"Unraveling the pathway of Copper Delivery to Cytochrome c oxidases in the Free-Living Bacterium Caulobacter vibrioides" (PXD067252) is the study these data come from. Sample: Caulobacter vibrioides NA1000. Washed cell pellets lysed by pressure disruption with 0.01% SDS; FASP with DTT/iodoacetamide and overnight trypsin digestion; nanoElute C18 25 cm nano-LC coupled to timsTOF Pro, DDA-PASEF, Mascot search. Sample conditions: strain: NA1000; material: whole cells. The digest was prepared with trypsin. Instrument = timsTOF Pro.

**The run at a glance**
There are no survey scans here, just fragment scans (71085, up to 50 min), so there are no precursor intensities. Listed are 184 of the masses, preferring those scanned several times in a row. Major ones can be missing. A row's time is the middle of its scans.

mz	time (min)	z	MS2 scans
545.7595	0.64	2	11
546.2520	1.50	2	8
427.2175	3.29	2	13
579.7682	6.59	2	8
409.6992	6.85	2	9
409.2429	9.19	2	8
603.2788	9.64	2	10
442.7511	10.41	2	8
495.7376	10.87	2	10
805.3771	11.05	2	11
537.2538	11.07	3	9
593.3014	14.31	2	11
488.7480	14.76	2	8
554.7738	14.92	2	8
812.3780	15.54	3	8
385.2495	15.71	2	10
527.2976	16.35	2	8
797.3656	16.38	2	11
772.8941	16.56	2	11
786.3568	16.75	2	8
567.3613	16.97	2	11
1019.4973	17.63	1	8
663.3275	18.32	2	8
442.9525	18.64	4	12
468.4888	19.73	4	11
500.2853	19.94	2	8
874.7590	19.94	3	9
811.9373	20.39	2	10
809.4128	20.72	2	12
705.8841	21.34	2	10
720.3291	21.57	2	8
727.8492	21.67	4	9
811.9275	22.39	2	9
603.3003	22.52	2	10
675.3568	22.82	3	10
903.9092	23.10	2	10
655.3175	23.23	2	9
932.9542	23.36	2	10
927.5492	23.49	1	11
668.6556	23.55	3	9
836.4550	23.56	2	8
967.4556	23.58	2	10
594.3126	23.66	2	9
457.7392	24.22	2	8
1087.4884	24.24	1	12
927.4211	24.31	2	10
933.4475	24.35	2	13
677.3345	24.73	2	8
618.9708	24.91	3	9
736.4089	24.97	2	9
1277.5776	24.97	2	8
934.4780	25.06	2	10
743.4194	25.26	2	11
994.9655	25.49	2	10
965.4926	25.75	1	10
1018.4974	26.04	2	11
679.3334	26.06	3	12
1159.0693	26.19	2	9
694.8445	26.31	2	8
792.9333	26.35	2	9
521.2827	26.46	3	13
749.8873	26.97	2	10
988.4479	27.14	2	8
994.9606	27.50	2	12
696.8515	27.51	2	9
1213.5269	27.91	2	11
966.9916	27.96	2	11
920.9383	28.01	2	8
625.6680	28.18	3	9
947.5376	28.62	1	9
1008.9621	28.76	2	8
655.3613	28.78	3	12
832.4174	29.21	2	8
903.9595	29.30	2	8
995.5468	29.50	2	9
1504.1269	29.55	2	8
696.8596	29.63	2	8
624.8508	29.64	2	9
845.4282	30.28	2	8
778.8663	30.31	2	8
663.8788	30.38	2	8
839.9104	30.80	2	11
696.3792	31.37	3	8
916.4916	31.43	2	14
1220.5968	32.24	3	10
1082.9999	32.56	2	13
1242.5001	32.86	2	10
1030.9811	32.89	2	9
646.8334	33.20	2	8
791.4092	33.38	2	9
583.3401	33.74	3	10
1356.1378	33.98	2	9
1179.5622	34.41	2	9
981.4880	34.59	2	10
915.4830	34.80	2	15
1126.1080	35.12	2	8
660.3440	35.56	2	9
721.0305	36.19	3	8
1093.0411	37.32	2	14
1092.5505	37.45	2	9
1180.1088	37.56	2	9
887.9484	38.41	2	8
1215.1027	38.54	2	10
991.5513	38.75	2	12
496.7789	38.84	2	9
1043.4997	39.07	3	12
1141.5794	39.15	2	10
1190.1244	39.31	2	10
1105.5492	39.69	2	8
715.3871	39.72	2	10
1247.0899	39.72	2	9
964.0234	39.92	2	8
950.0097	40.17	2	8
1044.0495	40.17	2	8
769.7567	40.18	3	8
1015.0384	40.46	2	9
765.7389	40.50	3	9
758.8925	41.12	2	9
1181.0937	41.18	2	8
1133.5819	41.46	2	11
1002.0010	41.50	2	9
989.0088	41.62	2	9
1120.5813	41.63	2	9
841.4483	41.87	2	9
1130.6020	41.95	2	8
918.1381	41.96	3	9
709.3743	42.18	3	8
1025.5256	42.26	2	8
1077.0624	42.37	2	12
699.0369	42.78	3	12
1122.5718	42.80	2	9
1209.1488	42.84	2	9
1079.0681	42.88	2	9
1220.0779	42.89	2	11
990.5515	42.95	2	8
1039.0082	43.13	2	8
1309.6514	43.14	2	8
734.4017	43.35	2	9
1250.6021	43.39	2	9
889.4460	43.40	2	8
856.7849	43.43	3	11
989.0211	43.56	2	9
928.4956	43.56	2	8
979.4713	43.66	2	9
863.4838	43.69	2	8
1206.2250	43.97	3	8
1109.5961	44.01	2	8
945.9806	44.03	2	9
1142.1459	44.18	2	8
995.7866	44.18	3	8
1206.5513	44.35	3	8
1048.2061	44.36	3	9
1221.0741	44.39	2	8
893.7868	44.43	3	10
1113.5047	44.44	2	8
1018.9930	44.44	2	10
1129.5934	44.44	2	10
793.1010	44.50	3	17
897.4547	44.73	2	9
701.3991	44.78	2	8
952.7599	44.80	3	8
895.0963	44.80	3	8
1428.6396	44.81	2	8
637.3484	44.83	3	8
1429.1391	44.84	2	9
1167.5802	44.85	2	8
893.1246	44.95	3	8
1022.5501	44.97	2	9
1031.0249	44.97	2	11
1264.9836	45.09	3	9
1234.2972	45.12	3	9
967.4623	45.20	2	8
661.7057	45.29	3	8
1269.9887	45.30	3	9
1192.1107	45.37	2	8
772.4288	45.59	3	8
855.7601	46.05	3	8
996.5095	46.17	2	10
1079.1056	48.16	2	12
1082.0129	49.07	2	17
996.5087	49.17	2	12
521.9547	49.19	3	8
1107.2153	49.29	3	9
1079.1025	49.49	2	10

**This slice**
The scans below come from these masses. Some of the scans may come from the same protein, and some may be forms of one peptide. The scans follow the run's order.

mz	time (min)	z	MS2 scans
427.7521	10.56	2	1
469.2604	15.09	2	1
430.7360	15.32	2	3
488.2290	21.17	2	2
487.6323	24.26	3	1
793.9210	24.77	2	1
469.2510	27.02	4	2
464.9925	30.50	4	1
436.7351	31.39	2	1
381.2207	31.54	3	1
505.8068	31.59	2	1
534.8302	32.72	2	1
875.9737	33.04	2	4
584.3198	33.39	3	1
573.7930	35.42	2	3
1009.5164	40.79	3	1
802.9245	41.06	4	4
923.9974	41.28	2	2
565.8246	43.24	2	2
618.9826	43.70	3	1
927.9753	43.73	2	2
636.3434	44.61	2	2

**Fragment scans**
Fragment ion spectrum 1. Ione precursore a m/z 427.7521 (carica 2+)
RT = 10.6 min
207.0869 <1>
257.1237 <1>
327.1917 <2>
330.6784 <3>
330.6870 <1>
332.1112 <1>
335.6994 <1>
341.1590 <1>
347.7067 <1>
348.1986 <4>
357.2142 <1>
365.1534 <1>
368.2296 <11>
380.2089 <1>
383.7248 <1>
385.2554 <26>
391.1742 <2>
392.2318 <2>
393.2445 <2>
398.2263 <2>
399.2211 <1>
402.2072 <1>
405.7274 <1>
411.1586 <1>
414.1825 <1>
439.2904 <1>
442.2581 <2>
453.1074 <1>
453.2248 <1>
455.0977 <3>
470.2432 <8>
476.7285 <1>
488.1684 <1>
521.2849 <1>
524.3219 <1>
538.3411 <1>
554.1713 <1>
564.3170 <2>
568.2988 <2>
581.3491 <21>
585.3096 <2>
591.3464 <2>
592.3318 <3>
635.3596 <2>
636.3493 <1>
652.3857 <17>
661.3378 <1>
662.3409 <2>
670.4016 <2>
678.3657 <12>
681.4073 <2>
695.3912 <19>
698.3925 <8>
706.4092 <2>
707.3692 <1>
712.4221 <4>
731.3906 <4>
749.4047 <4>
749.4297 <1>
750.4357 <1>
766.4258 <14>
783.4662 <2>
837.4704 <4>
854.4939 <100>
Identified fragments: 385.2554 y3 +PLR, 712.4221 y6 +NGR, 783.4662 y7 +A, 392.2318 y7 2+, 257.1237 b3 +AAN, 470.2432 b5 +GR, 368.2296 y3-NH3, 524.3219 y4-NH3, 581.3491 y5-NH3, 695.3912 y6-NH3, 348.1986 y6-NH3 2+, 766.4258 y7-NH3, 383.7248 y7-NH3 2+, 453.2248 b5-NH3, 854.4939 precursor
Leading candidate: AANGRPLR (99%)

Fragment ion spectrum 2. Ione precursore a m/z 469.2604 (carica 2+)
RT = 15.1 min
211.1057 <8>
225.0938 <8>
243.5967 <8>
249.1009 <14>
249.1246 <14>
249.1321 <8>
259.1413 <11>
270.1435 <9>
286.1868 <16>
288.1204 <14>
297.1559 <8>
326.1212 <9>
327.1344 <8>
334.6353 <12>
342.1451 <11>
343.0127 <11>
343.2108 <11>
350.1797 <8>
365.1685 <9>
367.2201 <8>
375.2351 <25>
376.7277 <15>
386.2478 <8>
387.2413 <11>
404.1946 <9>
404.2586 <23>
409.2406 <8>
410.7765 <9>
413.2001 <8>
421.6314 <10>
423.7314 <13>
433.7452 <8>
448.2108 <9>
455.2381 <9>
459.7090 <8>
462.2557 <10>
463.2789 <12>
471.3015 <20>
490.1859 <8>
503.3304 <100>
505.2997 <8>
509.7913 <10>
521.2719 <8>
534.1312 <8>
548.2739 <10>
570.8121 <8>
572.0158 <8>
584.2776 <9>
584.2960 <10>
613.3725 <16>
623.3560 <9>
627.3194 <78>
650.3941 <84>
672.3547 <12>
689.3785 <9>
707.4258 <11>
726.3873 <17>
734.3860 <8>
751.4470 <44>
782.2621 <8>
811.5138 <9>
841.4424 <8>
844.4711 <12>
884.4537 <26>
Identified fragments: 404.2586 y3 +TRK, 503.3304 y4 +V, 650.3941 y5 +F, 751.4470 y6 +T, 288.1204 b3 +GET, 286.1868 y2-NH3, 386.2478 y3-H2O, 387.2413 y3-NH3, 367.2201 y6-H2O 2+
Leading candidate: GETFVTRK (98%)

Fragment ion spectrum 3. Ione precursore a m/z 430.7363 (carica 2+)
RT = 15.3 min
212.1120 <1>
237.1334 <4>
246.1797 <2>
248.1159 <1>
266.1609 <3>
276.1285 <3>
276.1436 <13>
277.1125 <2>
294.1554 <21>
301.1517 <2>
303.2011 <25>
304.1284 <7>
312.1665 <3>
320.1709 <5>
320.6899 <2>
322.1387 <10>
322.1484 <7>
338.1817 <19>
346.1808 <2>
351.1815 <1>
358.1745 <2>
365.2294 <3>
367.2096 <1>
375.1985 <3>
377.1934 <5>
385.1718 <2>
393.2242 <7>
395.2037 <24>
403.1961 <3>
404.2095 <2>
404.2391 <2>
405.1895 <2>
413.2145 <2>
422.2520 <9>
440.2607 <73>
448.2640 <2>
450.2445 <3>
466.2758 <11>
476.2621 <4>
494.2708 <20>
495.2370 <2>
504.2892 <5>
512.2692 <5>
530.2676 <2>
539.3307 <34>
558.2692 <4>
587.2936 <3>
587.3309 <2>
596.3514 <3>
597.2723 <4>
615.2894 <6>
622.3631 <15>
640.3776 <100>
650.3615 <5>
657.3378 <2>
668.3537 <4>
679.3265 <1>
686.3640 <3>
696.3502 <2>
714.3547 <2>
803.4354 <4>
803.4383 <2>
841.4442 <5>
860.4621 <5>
Identified fragments: 246.1797 y2 +VK, 303.2011 y3 +G, 440.2607 y4 +H, 539.3307 y5 +V, 640.3776 y6 +T, 320.6899 y6 2+, 803.4383 y7 +Y, 322.1387 b3 +GYT, 558.2692 b5 +VH, 615.2894 b6 +G, 714.3547 b7 +V, 422.2520 y4-H2O, 622.3631 y6-H2O, 393.2242 y7-H2O 2+, 304.1284 b3-H2O, 403.1961 b4-H2O, 597.2723 b6-H2O, 696.3502 b7-H2O, 530.2676 a5, 587.2936 a6, 686.3640 a7, 860.4621 precursor, 237.1334 int VH, 294.1554 int VHG, 320.1709 int TVH-H2O, 338.1817 int TVH, 395.2037 int TVHG
Leading candidate: GYTVHGVK (99%)

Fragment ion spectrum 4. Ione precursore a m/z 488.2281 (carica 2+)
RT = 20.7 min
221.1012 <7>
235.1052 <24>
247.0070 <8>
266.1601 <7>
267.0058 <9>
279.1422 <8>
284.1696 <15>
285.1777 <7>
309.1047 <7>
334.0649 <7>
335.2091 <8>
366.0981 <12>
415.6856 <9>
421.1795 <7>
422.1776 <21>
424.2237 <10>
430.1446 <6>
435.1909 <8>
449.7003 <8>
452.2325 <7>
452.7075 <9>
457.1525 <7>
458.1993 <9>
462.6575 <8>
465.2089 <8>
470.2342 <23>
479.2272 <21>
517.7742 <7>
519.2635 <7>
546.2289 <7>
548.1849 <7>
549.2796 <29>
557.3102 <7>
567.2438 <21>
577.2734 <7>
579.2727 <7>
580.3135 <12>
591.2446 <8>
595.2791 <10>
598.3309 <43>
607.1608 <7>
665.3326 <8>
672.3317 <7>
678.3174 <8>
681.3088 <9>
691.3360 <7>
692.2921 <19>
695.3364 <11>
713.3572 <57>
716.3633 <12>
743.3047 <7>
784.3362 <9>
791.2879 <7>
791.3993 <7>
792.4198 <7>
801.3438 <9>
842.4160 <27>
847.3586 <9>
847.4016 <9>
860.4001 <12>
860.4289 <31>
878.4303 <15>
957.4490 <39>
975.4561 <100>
Identified fragments: 284.1696 y2 +HK, 470.2342 y4 +GE, 598.3309 y5 +K, 713.3572 y6 +D, 860.4289 y7 +F, 692.2921 b6, 266.1601 y2-H2O, 452.2325 y4-H2O, 580.3135 y5-H2O, 695.3364 y6-H2O, 842.4160 y7-H2O, 546.2289 b5-NH3, 235.1052 a2, 479.2272 precursor-H2O 2+, 975.4561 precursor
Leading candidate: DFDKGEHK (99%)

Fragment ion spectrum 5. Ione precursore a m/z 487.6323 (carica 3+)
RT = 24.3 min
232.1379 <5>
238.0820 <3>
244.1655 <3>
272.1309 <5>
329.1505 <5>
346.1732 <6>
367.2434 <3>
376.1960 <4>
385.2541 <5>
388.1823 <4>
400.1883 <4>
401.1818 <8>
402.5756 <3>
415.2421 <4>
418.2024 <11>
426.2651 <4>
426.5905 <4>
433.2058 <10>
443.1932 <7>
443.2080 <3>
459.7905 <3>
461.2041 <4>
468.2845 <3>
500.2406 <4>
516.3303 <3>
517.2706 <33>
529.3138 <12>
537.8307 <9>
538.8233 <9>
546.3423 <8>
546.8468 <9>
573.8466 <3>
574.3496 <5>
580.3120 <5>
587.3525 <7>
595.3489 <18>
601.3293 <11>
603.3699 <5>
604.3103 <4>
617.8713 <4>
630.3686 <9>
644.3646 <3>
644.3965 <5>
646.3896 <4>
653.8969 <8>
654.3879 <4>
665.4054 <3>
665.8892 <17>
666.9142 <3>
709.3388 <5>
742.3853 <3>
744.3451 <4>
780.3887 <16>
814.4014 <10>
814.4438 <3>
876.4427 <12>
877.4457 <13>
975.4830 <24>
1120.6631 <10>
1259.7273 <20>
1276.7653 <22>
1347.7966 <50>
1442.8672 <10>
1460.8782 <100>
Identified fragments: 385.2541 y3 +PLR, 546.3423 y9 2+, 603.3699 y10 2+ +N, 1276.7653 y11 +A, 1347.7966 y12 +A, 538.8233 b10 2+, 587.3525 b11 2+ +P, 537.8307 y9-NH3 2+, 1259.7273 y11-NH3, 630.3686 y11-NH3 2+, 665.4054 y12-H2O 2+, 665.8892 y12-NH3 2+, 1460.8782 precursor, 546.8468 y9 2+ 13C
Leading candidate: LAANPLRPSRPLR (98%)

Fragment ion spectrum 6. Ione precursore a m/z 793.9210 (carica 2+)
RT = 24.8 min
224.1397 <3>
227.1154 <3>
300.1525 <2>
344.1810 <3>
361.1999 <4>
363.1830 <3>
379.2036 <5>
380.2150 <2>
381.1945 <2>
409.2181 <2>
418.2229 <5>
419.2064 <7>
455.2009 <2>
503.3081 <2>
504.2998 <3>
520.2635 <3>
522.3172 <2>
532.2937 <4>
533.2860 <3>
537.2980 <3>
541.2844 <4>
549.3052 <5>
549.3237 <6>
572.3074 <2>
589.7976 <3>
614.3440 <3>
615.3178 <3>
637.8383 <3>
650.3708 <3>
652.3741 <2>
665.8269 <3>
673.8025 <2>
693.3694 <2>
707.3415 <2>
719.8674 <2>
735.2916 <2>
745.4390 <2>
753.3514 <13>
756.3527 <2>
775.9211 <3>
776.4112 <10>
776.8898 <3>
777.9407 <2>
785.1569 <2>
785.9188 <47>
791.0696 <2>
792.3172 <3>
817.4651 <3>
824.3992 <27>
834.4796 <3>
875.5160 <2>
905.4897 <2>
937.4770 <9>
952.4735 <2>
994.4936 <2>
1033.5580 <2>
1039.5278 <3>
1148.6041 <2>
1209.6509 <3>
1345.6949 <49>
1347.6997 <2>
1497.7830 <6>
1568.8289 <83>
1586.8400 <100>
Identified fragments: 227.1154 y2 +HA, 381.1945 y4 +PG, 537.2980 y5 +R, 753.3514 y7 +SE, 824.3992 y8 +A, 937.4770 y9 +I, 1345.6949 y13, 379.2036 b3 +QLH, 549.3052 b5 +GL, 650.3708 b6 +T, 834.4796 b8 +IA, 1497.7830 b14, 520.2635 y5-NH3, 224.1397 b2-H2O, 361.1999 b3-H2O, 418.2229 b4-H2O, 419.2064 b4-NH3, 532.2937 b5-NH3, 745.4390 b7-H2O, 817.4651 b8-NH3, 1586.8400 precursor, 409.2181 int HGLT
Leading candidate: QLHGLTIASERPGHA (99%)

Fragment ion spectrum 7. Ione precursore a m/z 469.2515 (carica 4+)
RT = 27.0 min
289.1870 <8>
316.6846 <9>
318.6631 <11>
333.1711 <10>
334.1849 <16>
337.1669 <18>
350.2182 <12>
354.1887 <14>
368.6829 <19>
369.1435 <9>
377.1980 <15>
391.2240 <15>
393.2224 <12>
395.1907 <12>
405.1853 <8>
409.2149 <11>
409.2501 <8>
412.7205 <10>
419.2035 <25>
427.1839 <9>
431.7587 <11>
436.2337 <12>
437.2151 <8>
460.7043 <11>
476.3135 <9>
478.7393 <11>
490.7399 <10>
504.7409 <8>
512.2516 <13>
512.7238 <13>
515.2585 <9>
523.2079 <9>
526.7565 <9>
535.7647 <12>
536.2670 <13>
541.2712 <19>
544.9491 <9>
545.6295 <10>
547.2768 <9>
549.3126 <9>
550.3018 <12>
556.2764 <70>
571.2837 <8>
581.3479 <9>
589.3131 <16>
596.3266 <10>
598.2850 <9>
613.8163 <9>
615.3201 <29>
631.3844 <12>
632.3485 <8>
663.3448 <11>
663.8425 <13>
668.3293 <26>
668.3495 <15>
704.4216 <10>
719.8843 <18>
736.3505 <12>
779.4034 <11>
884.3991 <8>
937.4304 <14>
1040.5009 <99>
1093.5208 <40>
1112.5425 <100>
Against scan 6, the neutral mass is about 287.15 Da heavier. The peaks in common include that scan's b5. Moved by the same mass: scan 6's y4 to 668.3293 (y6 here), y7 to 1040.5009 (y9 here).
Identified fragments: 377.1980 y3 +AMR, 571.2837 y5 +GH, 668.3293 y6 +P, 412.7205 y7 2+ +R, 1040.5009 y9 +SE, 556.2764 y10 2+ +A, 663.3448 y12 2+ +TI, 719.8843 y13 2+ +L, 544.9491 y15 3+ +HG, 436.2337 b4, 549.3126 b5 +L, 512.2516 y9-NH3 2+, 1093.5208 y10-H2O, 547.2768 y10-H2O 2+, 419.2035 b4-NH3, 632.3485 b6-H2O, 316.6846 b6-H2O 2+, 663.8425 y12 2+ 13C
Leading candidate: QLHGLTIASERPGHAMR (99%)

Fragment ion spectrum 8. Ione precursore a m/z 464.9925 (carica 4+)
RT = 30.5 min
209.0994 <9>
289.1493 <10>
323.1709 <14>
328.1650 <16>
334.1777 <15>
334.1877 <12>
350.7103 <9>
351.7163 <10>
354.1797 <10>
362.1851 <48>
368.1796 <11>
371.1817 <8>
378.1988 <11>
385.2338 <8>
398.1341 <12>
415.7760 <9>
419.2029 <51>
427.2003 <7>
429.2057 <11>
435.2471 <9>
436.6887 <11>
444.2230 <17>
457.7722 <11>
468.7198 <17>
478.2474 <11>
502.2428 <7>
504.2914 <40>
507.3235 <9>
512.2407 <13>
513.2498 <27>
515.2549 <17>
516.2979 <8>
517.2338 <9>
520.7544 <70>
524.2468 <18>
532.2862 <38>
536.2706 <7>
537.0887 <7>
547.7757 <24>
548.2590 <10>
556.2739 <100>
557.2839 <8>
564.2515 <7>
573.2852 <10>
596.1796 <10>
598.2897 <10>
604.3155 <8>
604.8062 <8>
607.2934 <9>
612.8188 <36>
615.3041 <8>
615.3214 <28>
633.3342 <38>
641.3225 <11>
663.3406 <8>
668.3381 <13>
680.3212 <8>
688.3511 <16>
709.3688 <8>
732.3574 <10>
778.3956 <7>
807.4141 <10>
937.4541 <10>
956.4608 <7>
Relative to scan 7, the neutral mass is about 17.04 Da lighter. The peaks in common include that scan's y10 2+ and y12 2+. Moved by the same mass: that scan's b4 to 419.2029, b5 to 532.2862.
Identified fragments: 520.7544 y9 2+, 556.2739 y10 2+ +A, 371.1817 y10 3+, 612.8188 y11 2+ +I, 663.3406 y12 2+ +T, 362.1851 b3 +[Gln->pyro-Glu]-QLH, 419.2029 b4 +G, 532.2862 b5 +L, 633.3342 b6 +T, 468.7198 y8-NH3 2+, 512.2407 y9-NH3 2+, 515.2549 b5-NH3, 615.3214 b6-H2O, 334.1877 a3, 504.2914 a5
Leading candidate: [Gln->pyro-Glu]-QLHGLTIASERPGHAMR (90%)

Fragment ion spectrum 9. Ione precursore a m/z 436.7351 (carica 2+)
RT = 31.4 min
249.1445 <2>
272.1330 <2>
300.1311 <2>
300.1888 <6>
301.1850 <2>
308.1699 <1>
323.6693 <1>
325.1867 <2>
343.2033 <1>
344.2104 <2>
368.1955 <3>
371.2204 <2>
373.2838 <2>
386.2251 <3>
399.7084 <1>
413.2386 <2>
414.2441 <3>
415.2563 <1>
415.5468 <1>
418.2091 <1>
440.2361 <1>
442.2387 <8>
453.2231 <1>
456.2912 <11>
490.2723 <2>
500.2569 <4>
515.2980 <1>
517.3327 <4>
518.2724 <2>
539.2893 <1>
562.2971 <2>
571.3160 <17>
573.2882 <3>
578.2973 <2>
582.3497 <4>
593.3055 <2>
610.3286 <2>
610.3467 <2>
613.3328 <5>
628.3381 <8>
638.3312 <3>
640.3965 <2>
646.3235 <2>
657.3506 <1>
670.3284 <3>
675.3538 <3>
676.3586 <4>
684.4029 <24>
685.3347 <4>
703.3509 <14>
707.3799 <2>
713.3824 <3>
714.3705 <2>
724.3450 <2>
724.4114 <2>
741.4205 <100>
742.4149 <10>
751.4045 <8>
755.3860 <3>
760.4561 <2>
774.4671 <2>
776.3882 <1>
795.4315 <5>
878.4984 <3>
Identified fragments: 300.1888 y3 +PAL, 456.2912 y4 +R, 571.3160 y5 +D, 684.4029 y6 +L, 741.4205 y7 +G, 371.2204 y7 2+, 573.2882 b5, 670.3284 b6 +P, 724.4114 y7-NH3, 724.3450 b7-NH3, 272.1330 int DR, 442.2387 int GLDR
Leading candidate: MGLDRPAL (99%)

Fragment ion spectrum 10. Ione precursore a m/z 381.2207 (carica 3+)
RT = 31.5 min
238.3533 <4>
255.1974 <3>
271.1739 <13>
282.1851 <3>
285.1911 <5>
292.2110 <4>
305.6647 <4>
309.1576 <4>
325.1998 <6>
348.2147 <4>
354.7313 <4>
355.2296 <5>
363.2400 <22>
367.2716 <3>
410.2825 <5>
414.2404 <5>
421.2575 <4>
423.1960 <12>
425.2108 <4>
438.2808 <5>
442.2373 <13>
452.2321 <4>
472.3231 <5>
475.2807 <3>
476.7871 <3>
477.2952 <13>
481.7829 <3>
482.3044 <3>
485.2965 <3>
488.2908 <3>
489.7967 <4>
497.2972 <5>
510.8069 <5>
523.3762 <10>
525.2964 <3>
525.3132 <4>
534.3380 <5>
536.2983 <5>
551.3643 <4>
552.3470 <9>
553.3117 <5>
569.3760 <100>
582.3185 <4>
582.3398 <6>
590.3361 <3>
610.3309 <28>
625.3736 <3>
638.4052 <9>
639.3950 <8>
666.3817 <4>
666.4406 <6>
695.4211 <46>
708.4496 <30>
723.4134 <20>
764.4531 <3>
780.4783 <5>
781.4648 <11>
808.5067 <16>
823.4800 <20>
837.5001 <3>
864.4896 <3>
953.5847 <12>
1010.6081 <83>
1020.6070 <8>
Relative to scan 9, this peptide measures about 269.18 Da heavier. Moved by the same mass: scan 9's y3 to 569.3760 (y5 here), y6 to 953.5847 (y8 here), y7 to 1010.6081 (y9 here).
Identified fragments: 472.3231 y4, 569.3760 y5 +P, 285.1911 y5 2+, 363.2400 y6 2+ +R, 953.5847 y8 +LD, 477.2952 y8 2+, 1010.6081 y9 +G, 271.1739 y2-NH3, 552.3470 y5-NH3, 708.4496 y6-NH3, 354.7313 y6-NH3 2+, 823.4800 y7-NH3, 497.2972 y9-NH3 2+, 325.1998 int RPA, 438.2808 int RPAL, 442.2373 int GLDR
Leading candidate: MGLDRPALLR (99%)

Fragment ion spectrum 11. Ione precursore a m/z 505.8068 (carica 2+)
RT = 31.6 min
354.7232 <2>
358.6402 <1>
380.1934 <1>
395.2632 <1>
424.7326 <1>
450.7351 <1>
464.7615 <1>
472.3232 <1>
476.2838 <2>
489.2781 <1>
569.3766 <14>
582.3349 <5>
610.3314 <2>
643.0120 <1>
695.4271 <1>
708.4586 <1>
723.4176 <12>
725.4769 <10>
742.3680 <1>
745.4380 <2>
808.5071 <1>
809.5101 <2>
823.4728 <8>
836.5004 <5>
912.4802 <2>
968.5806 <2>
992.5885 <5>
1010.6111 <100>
Identified fragments: 472.3232 y4, 569.3766 y5 +P, 725.4769 y6 +R, 610.3314 b6, 723.4176 b7 +L, 836.5004 b8 +L, 708.4586 y6-NH3, 823.4728 y7-NH3, 582.3349 a6, 808.5071 a8, 1010.6111 precursor, 395.2632 int PALL
Leading candidate: GLDRPALLR (99%)

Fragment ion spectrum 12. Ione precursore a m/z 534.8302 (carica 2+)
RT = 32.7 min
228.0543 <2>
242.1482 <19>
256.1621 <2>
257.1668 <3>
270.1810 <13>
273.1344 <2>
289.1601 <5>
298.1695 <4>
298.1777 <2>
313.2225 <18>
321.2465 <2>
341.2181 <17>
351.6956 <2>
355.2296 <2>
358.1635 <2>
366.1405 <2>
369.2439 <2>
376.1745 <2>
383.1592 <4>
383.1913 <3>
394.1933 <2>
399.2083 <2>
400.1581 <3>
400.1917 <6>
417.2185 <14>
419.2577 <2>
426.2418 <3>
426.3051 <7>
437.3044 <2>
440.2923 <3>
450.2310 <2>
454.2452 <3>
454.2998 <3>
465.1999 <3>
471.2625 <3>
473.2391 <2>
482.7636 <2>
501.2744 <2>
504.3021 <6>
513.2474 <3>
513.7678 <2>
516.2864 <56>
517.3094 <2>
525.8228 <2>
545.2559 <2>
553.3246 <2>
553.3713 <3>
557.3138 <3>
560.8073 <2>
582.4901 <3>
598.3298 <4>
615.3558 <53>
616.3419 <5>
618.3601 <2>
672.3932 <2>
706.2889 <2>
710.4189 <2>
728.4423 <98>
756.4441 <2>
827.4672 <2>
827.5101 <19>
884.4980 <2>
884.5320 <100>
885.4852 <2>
Identified fragments: 289.1601 y2 +NR, 417.2185 y3 +Q, 516.2864 y4 +V, 615.3558 y5 +V, 728.4423 y6 +L, 827.5101 y7 +V, 884.5320 y8 +G, 242.1482 b3 +AIG, 341.2181 b4 +V, 454.2998 b5 +L, 553.3713 b6 +V, 399.2083 y3-H2O, 400.1917 y3-NH3, 598.3298 y5-NH3, 313.2225 a4, 426.3051 a5, 525.8228 precursor-H2O 2+, 270.1810 int IGV
Leading candidate: AIGVLVVQNR (99%)

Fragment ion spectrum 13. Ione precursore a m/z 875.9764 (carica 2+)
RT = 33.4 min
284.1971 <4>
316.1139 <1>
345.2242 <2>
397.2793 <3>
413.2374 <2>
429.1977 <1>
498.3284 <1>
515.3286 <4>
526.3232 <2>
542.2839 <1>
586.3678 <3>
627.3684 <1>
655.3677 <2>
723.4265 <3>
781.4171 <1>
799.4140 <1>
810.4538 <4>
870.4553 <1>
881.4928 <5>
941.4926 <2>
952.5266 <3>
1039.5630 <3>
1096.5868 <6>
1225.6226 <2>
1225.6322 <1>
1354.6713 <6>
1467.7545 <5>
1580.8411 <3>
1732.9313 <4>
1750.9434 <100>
Identified fragments: 345.2242 y3 +VAR, 515.3286 y5 +GI, 586.3678 y6 +A, 723.4265 y7 +H, 810.4538 y8 +S, 881.4928 y9 +A, 952.5266 y10 +A, 1039.5630 y11 +S, 1096.5868 y12 +G, 1225.6322 y13 +E, 1354.6713 y14 +E, 1467.7545 y15 +L, 1580.8411 y16 +L, 284.1971 b3 +GIL, 397.2793 b4 +L, 526.3232 b5 +E, 655.3677 b6 +E, 799.4140 b8 +GS, 870.4553 b9 +A, 941.4926 b10 +A, 781.4171 b8-H2O, 498.3284 a5, 627.3684 a6, 1750.9434 precursor, 316.1139 int EEG, 429.1977 int LEEG
Leading candidate: GILLEEGSAASHAGIVAR (99%)

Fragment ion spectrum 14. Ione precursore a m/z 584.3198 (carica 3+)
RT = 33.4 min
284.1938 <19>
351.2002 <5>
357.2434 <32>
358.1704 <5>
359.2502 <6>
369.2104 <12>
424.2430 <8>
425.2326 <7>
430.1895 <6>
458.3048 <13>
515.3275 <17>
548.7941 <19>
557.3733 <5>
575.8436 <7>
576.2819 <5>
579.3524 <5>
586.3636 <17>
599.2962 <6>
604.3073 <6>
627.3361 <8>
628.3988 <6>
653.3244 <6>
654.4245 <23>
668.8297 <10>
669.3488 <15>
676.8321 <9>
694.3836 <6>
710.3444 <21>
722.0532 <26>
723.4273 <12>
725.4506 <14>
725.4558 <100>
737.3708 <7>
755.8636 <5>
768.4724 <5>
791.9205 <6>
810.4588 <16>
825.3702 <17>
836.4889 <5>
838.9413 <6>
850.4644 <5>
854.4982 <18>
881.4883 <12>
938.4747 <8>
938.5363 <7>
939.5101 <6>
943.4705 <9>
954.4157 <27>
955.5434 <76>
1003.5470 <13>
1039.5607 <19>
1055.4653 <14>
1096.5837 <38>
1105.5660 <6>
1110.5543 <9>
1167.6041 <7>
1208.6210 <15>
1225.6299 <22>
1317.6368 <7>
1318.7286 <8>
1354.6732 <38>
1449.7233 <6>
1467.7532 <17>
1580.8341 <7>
Same neutral mass as scan 13, at another charge and at about the same time. The peaks in common include that scan's y8, y9, y11, y12, y13, y14, y15 and y16.
Identified fragments: 458.3048 y4, 515.3275 y5 +G, 586.3636 y6 +A, 723.4273 y7 +H, 810.4588 y8 +S, 881.4883 y9 +A, 1039.5607 y11 +SA, 1096.5837 y12 +G, 548.7941 y12 2+, 1225.6299 y13 +E, 1354.6732 y14 +E, 1467.7532 y15 +L, 1580.8341 y16 +L, 284.1938 b3 +GIL, 1208.6210 y13-NH3, 604.3073 y13-H2O 2+, 668.8297 y14-H2O 2+, 1449.7233 y15-H2O, 838.9413 y17-NH3 2+, 694.3836 b7-H2O
Leading candidate: GILLEEGSAASHAGIVAR (99%)

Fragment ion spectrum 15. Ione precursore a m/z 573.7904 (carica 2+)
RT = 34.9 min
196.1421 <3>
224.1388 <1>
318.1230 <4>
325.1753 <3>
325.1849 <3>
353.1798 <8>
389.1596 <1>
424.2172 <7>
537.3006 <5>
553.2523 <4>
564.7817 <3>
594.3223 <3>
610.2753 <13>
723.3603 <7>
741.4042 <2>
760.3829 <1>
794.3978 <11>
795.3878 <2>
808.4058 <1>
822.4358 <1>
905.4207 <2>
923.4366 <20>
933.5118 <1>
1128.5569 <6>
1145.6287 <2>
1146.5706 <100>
Identified fragments: no assignments
Leading candidate: none found

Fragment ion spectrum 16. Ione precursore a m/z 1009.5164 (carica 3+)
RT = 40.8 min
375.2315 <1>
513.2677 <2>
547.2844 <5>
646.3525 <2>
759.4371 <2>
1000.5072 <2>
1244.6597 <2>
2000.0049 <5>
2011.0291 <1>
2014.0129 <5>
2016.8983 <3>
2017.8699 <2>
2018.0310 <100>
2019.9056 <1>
Identified fragments: no assignments
Leading candidate: no confident match

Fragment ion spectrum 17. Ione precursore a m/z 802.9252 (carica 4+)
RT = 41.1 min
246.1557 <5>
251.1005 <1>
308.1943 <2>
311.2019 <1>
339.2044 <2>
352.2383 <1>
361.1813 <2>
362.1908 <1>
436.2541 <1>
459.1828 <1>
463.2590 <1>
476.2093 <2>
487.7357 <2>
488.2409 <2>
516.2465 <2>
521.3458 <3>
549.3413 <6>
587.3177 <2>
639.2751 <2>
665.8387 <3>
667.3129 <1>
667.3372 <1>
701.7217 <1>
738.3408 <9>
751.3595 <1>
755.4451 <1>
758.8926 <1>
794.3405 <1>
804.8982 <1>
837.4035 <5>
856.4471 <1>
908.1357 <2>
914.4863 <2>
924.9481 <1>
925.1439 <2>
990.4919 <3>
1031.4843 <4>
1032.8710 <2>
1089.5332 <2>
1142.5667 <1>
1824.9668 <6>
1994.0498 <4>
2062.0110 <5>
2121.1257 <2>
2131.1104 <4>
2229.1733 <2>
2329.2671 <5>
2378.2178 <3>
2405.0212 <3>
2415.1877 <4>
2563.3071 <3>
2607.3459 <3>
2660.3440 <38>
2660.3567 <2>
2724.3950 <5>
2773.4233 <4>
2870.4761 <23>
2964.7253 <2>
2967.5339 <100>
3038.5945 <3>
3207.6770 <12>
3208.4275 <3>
Identified fragments: 246.1557 y2 +AR, 361.1813 y3 +D, 476.2093 y4 +D, 639.2751 y5 +Y, 738.3408 y6 +V, 837.4035 y7 +V, 487.7357 y8 2+ +H, 1031.4843 y9 +G, 516.2465 y9 2+, 2563.3071 y25, 2660.3440 y26 +P, 2773.4233 y27 +L, 925.1439 y27 3+, 2870.4761 y28 +P, 2967.5339 y29 +P, 3038.5945 y30 +A, 339.2044 b4, 436.2541 b5 +P, 549.3413 b6 +L, 459.1828 y4-NH3, 521.3458 a6, 308.1943 int PPL, 488.2409 y8 2+ 13C
Leading candidate: LGAPPLPADAGEPVRGPIDGAILGHVVYDDAR (90%)

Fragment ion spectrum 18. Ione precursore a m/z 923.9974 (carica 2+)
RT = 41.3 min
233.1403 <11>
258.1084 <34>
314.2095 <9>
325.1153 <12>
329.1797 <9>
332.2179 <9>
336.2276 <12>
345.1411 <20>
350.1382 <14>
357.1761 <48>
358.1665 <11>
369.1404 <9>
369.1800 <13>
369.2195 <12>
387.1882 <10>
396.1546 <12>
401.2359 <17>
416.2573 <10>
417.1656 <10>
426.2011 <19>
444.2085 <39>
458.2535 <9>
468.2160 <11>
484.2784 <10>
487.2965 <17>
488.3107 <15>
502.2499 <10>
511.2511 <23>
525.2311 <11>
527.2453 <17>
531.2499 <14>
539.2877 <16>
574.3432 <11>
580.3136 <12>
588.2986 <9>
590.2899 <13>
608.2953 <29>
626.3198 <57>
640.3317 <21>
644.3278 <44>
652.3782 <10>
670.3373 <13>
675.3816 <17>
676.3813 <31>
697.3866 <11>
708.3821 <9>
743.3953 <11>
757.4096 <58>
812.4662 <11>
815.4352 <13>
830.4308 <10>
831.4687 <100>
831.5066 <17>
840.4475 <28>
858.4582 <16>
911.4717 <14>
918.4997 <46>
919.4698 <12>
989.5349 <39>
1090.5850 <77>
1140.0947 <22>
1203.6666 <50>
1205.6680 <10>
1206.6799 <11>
Identified fragments: 487.2965 y5, 675.3816 y7 +TS, 831.4687 y9 +GV, 918.4997 y10 +S, 989.5349 y11 +A, 1090.5850 y12 +T, 1203.6666 y13 +L, 258.1084 b3 +DAA, 357.1761 b4 +V, 444.2085 b5 +S, 644.3278 b7 +SL, 757.4096 b8 +L, 858.4582 b9 +T, 426.2011 b5-H2O, 626.3198 b7-H2O, 840.4475 b9-H2O, 911.4717 b10-H2O, 329.1797 a4, 314.2095 int SLL
Leading candidate: DAAVSSLLTASGVTSGVVGR (99%)

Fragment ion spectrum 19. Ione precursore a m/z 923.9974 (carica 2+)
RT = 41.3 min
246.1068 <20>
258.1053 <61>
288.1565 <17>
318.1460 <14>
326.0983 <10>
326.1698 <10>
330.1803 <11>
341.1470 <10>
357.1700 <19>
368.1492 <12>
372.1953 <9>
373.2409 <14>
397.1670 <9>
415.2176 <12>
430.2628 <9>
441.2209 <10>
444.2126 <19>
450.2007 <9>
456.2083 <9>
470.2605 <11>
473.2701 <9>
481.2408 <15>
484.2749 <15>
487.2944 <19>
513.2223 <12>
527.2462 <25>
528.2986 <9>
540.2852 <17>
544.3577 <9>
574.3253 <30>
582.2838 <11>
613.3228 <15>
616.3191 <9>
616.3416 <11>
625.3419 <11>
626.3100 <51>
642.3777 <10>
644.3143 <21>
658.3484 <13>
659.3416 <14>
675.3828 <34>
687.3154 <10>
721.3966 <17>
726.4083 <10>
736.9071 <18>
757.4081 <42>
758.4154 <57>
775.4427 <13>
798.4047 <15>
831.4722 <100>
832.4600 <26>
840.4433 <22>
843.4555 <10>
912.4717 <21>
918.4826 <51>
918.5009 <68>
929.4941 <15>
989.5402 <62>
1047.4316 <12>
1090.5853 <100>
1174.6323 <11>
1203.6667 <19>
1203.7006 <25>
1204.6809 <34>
The same precursor as scan 18 and at about the same time. Recurring here: that scan's b8, y5, y7, y9, y10, y11, y12 and y13.
Identified fragments: 487.2944 y5, 574.3253 y6 +S, 675.3828 y7 +T, 831.4722 y9 +GV, 918.5009 y10 +S, 989.5402 y11 +A, 1090.5853 y12 +T, 1203.6667 y13 +L, 258.1053 b3 +DAA, 357.1700 b4 +V, 444.2126 b5 +S, 644.3143 b7 +SL, 757.4081 b8 +L, 929.4941 b10 +TA, 658.3484 y7-NH3, 736.9071 y16-H2O 2+, 513.2223 b6-H2O, 626.3100 b7-H2O, 840.4433 b9-H2O, 246.1068 int TSG, 288.1565 int SSL
Leading candidate: DAAVSSLLTASGVTSGVVGR (99%)

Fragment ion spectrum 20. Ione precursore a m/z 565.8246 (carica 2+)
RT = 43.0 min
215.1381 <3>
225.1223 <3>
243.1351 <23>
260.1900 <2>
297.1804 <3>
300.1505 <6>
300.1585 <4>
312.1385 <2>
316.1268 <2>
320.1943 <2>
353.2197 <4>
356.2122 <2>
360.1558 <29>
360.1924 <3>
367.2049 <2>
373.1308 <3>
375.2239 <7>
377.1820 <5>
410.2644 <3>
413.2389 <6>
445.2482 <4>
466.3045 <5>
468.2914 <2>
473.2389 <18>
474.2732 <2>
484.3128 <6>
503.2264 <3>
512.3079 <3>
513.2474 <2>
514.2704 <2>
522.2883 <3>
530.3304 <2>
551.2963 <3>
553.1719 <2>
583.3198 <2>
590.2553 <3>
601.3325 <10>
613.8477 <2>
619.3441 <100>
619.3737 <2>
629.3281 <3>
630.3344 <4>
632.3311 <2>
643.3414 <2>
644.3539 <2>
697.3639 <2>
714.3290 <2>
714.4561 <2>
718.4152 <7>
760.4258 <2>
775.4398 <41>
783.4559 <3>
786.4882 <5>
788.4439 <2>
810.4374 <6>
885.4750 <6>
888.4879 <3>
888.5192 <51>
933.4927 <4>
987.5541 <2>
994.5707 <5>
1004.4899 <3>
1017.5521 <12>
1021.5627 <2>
Identified fragments: 375.2239 y3 +DLK, 522.2883 y4 +F, 619.3441 y5 +P, 718.4152 y6 +V, 775.4398 y7 +G, 888.5192 y8 +L, 1017.5521 y9 +E, 243.1351 b2 +LE, 356.2122 b3 +L, 413.2389 b4 +G, 512.3079 b5 +V, 601.3325 y5-H2O, 225.1223 b2-H2O, 215.1381 a2, 484.3128 a5, 360.1558 int PFD, 473.2389 int PFDL
Leading candidate: LELGVPFDLK (99%)

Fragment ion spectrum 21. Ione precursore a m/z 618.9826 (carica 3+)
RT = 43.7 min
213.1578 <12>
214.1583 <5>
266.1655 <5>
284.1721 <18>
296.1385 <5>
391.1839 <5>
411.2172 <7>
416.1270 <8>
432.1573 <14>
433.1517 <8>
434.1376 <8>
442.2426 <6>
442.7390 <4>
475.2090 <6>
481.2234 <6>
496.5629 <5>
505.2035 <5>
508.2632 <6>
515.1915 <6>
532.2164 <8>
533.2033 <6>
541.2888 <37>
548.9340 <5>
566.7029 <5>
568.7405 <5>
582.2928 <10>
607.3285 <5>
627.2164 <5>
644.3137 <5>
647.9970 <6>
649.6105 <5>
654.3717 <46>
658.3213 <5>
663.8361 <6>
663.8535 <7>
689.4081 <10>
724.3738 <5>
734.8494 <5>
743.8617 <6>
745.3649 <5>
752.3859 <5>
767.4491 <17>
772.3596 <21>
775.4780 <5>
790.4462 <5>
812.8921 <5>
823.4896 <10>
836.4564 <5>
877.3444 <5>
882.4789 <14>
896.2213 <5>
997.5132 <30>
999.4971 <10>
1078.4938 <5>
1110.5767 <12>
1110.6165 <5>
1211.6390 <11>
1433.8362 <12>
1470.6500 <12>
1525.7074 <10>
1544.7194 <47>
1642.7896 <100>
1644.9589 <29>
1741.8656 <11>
Identified fragments: 284.1721 y2 +HK, 541.2888 y4 +AW, 654.3717 y5 +L, 767.4491 y6 +L, 882.4789 y7 +D, 997.5132 y8 +D, 1110.5767 y9 +I, 1211.6390 y10 +T, 663.8361 y11 2+ +D, 743.8617 y12 2+ +C[Carbamidomethyl], 772.3596 y13 2+ +G, 1642.7896 y14 +V, 1741.8656 y15 +V, 213.1578 b2 +LV, 644.3137 b6, 745.3649 b7 +T, 734.8494 y12-H2O 2+, 1525.7074 y13-H2O, 812.8921 y14-H2O 2+, 432.1573 int VGC[Carbamidomethyl]D, 508.2632 int LAWH
Leading candidate: LVVGC[Carbamidomethyl]DTIDDLLAWHK (99%)

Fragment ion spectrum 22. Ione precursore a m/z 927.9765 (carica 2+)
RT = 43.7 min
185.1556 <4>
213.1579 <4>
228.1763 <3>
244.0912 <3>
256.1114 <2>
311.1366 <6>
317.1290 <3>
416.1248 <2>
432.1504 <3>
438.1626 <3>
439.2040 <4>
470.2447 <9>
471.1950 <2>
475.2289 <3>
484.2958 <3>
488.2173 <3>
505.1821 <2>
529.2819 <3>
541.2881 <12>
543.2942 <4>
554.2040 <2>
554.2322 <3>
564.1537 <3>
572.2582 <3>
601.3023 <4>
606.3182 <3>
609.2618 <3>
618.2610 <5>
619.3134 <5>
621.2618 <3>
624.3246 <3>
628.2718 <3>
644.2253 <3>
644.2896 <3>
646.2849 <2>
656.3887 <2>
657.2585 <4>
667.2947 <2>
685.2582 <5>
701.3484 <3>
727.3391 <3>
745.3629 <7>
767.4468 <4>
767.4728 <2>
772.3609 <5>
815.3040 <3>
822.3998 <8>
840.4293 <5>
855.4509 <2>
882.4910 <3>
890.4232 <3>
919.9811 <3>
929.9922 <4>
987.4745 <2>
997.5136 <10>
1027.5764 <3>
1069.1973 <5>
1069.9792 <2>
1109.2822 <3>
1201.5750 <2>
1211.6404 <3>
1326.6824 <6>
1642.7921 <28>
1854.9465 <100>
The same neutral mass as scan 21, in a different charge state and at about the same time. Shared peaks include scan 21's b7, y4, y6, y7, y8, y10, y13 2+ and y14.
Identified fragments: 470.2447 y3 +WHK, 541.2881 y4 +A, 767.4468 y6 +LL, 882.4910 y7 +D, 997.5136 y8 +D, 1211.6404 y10 +TI, 606.3182 y10 2+, 1326.6824 y11 +D, 772.3609 y13 2+ +GC[Carbamidomethyl], 1642.7921 y14 +V, 213.1579 b2 +LV, 529.2819 b5 +VGC[Carbamidomethyl], 745.3629 b7 +DT, 1201.5750 b11, 727.3391 b7-H2O, 840.4293 b8-H2O, 1854.9465 precursor, 317.1290 int VGC[Carbamidomethyl]
Leading candidate: LVVGC[Carbamidomethyl]DTIDDLLAWHK (99%)

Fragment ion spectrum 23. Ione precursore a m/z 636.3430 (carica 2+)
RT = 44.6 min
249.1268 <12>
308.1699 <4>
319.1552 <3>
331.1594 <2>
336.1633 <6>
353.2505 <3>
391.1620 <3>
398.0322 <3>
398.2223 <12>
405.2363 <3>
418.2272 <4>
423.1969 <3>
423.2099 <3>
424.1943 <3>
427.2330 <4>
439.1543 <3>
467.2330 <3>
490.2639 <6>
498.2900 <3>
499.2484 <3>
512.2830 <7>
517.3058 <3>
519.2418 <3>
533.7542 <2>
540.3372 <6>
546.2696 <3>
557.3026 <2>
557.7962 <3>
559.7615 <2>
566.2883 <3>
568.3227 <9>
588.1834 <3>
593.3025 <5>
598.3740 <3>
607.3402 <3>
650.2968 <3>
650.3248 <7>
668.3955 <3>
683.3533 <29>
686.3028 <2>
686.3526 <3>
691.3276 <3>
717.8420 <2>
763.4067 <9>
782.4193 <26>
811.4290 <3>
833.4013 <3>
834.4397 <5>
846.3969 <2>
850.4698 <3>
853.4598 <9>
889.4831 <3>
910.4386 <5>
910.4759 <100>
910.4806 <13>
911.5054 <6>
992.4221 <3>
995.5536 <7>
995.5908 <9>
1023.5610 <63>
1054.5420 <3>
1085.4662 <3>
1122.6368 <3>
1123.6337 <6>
Identified fragments: no assignments
Leading candidate: no peptide assigned

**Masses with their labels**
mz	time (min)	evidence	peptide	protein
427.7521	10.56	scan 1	AANGRPLR	ptsP
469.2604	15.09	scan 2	GETFVTRK	gmd
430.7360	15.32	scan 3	GYTVHGVK	gmd
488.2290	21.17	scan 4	DFDKGEHK	Glutathione S-transferase (A0A0H3C8D0)
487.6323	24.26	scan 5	LAANPLRPSRPLR	N-carbamoyl-L-amino acid hydrolase (A0A0H3CAG9)
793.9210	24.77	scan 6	QLHGLTIASERPGHA	aldehyde dehydrogenase (NAD(+)) (A0A0H3C7Q9)
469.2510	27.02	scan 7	QLHGLTIASERPGHAMR	aldehyde dehydrogenase (NAD(+)) (A0A0H3C7Q9)
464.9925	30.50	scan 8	[Gln->pyro-Glu]-QLHGLTIASERPGHAMR	aldehyde dehydrogenase (NAD(+)) (A0A0H3C7Q9)
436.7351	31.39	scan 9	MGLDRPAL	ptsP
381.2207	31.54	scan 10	MGLDRPALLR	ptsP
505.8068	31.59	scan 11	GLDRPALLR	ptsP
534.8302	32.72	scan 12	AIGVLVVQNR	ptsP
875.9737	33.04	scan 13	GILLEEGSAASHAGIVAR	ptsP
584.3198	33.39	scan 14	GILLEEGSAASHAGIVAR	ptsP
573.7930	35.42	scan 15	unassigned	-
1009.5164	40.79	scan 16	unassigned	-
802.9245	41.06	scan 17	LGAPPLPADAGEPVRGPIDGAILGHVVYDDAR	aldehyde dehydrogenase (NAD(+)) (A0A0H3C7Q9)
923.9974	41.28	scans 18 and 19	DAAVSSLLTASGVTSGVVGR	pulD
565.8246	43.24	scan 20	LELGVPFDLK	Glutathione S-transferase (A0A0H3C8D0)
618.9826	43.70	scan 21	LVVGC[Carbamidomethyl]DTIDDLLAWHK	Conserved hypothetical cytosolic protein (A0A0H3C9C8)
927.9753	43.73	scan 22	LVVGC[Carbamidomethyl]DTIDDLLAWHK	Conserved hypothetical cytosolic protein (A0A0H3C9C8)
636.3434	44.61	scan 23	unassigned	-

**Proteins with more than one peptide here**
- Scans 1, 9, 10, 11, 12, 13 and 14: 6 peptides of phosphoenolpyruvate--protein phosphotransferase (ptsP, A0A0H3C823). These scans cover residues 130-139, 357-374, 541-550 and 559-566 of its 754 residues.
- Scans 2 and 3: 2 peptides of GDP-mannose 4,6-dehydratase (gmd, A0A0H3C5Y5). These scans cover residues 31-38 and 198-205 of its 358 residues.
- Scans 4 and 20: 2 peptides of Glutathione S-transferase (CCNA_01602, A0A0H3C8D0). These scans cover residues 21-30 and 33-40 of its 212 residues.
- Scans 6, 7, 8 and 17: 3 peptides of aldehyde dehydrogenase (NAD(+)) (CCNA_01274, A0A0H3C7Q9). These scans cover residues 19-50 and 127-143 of its 507 residues.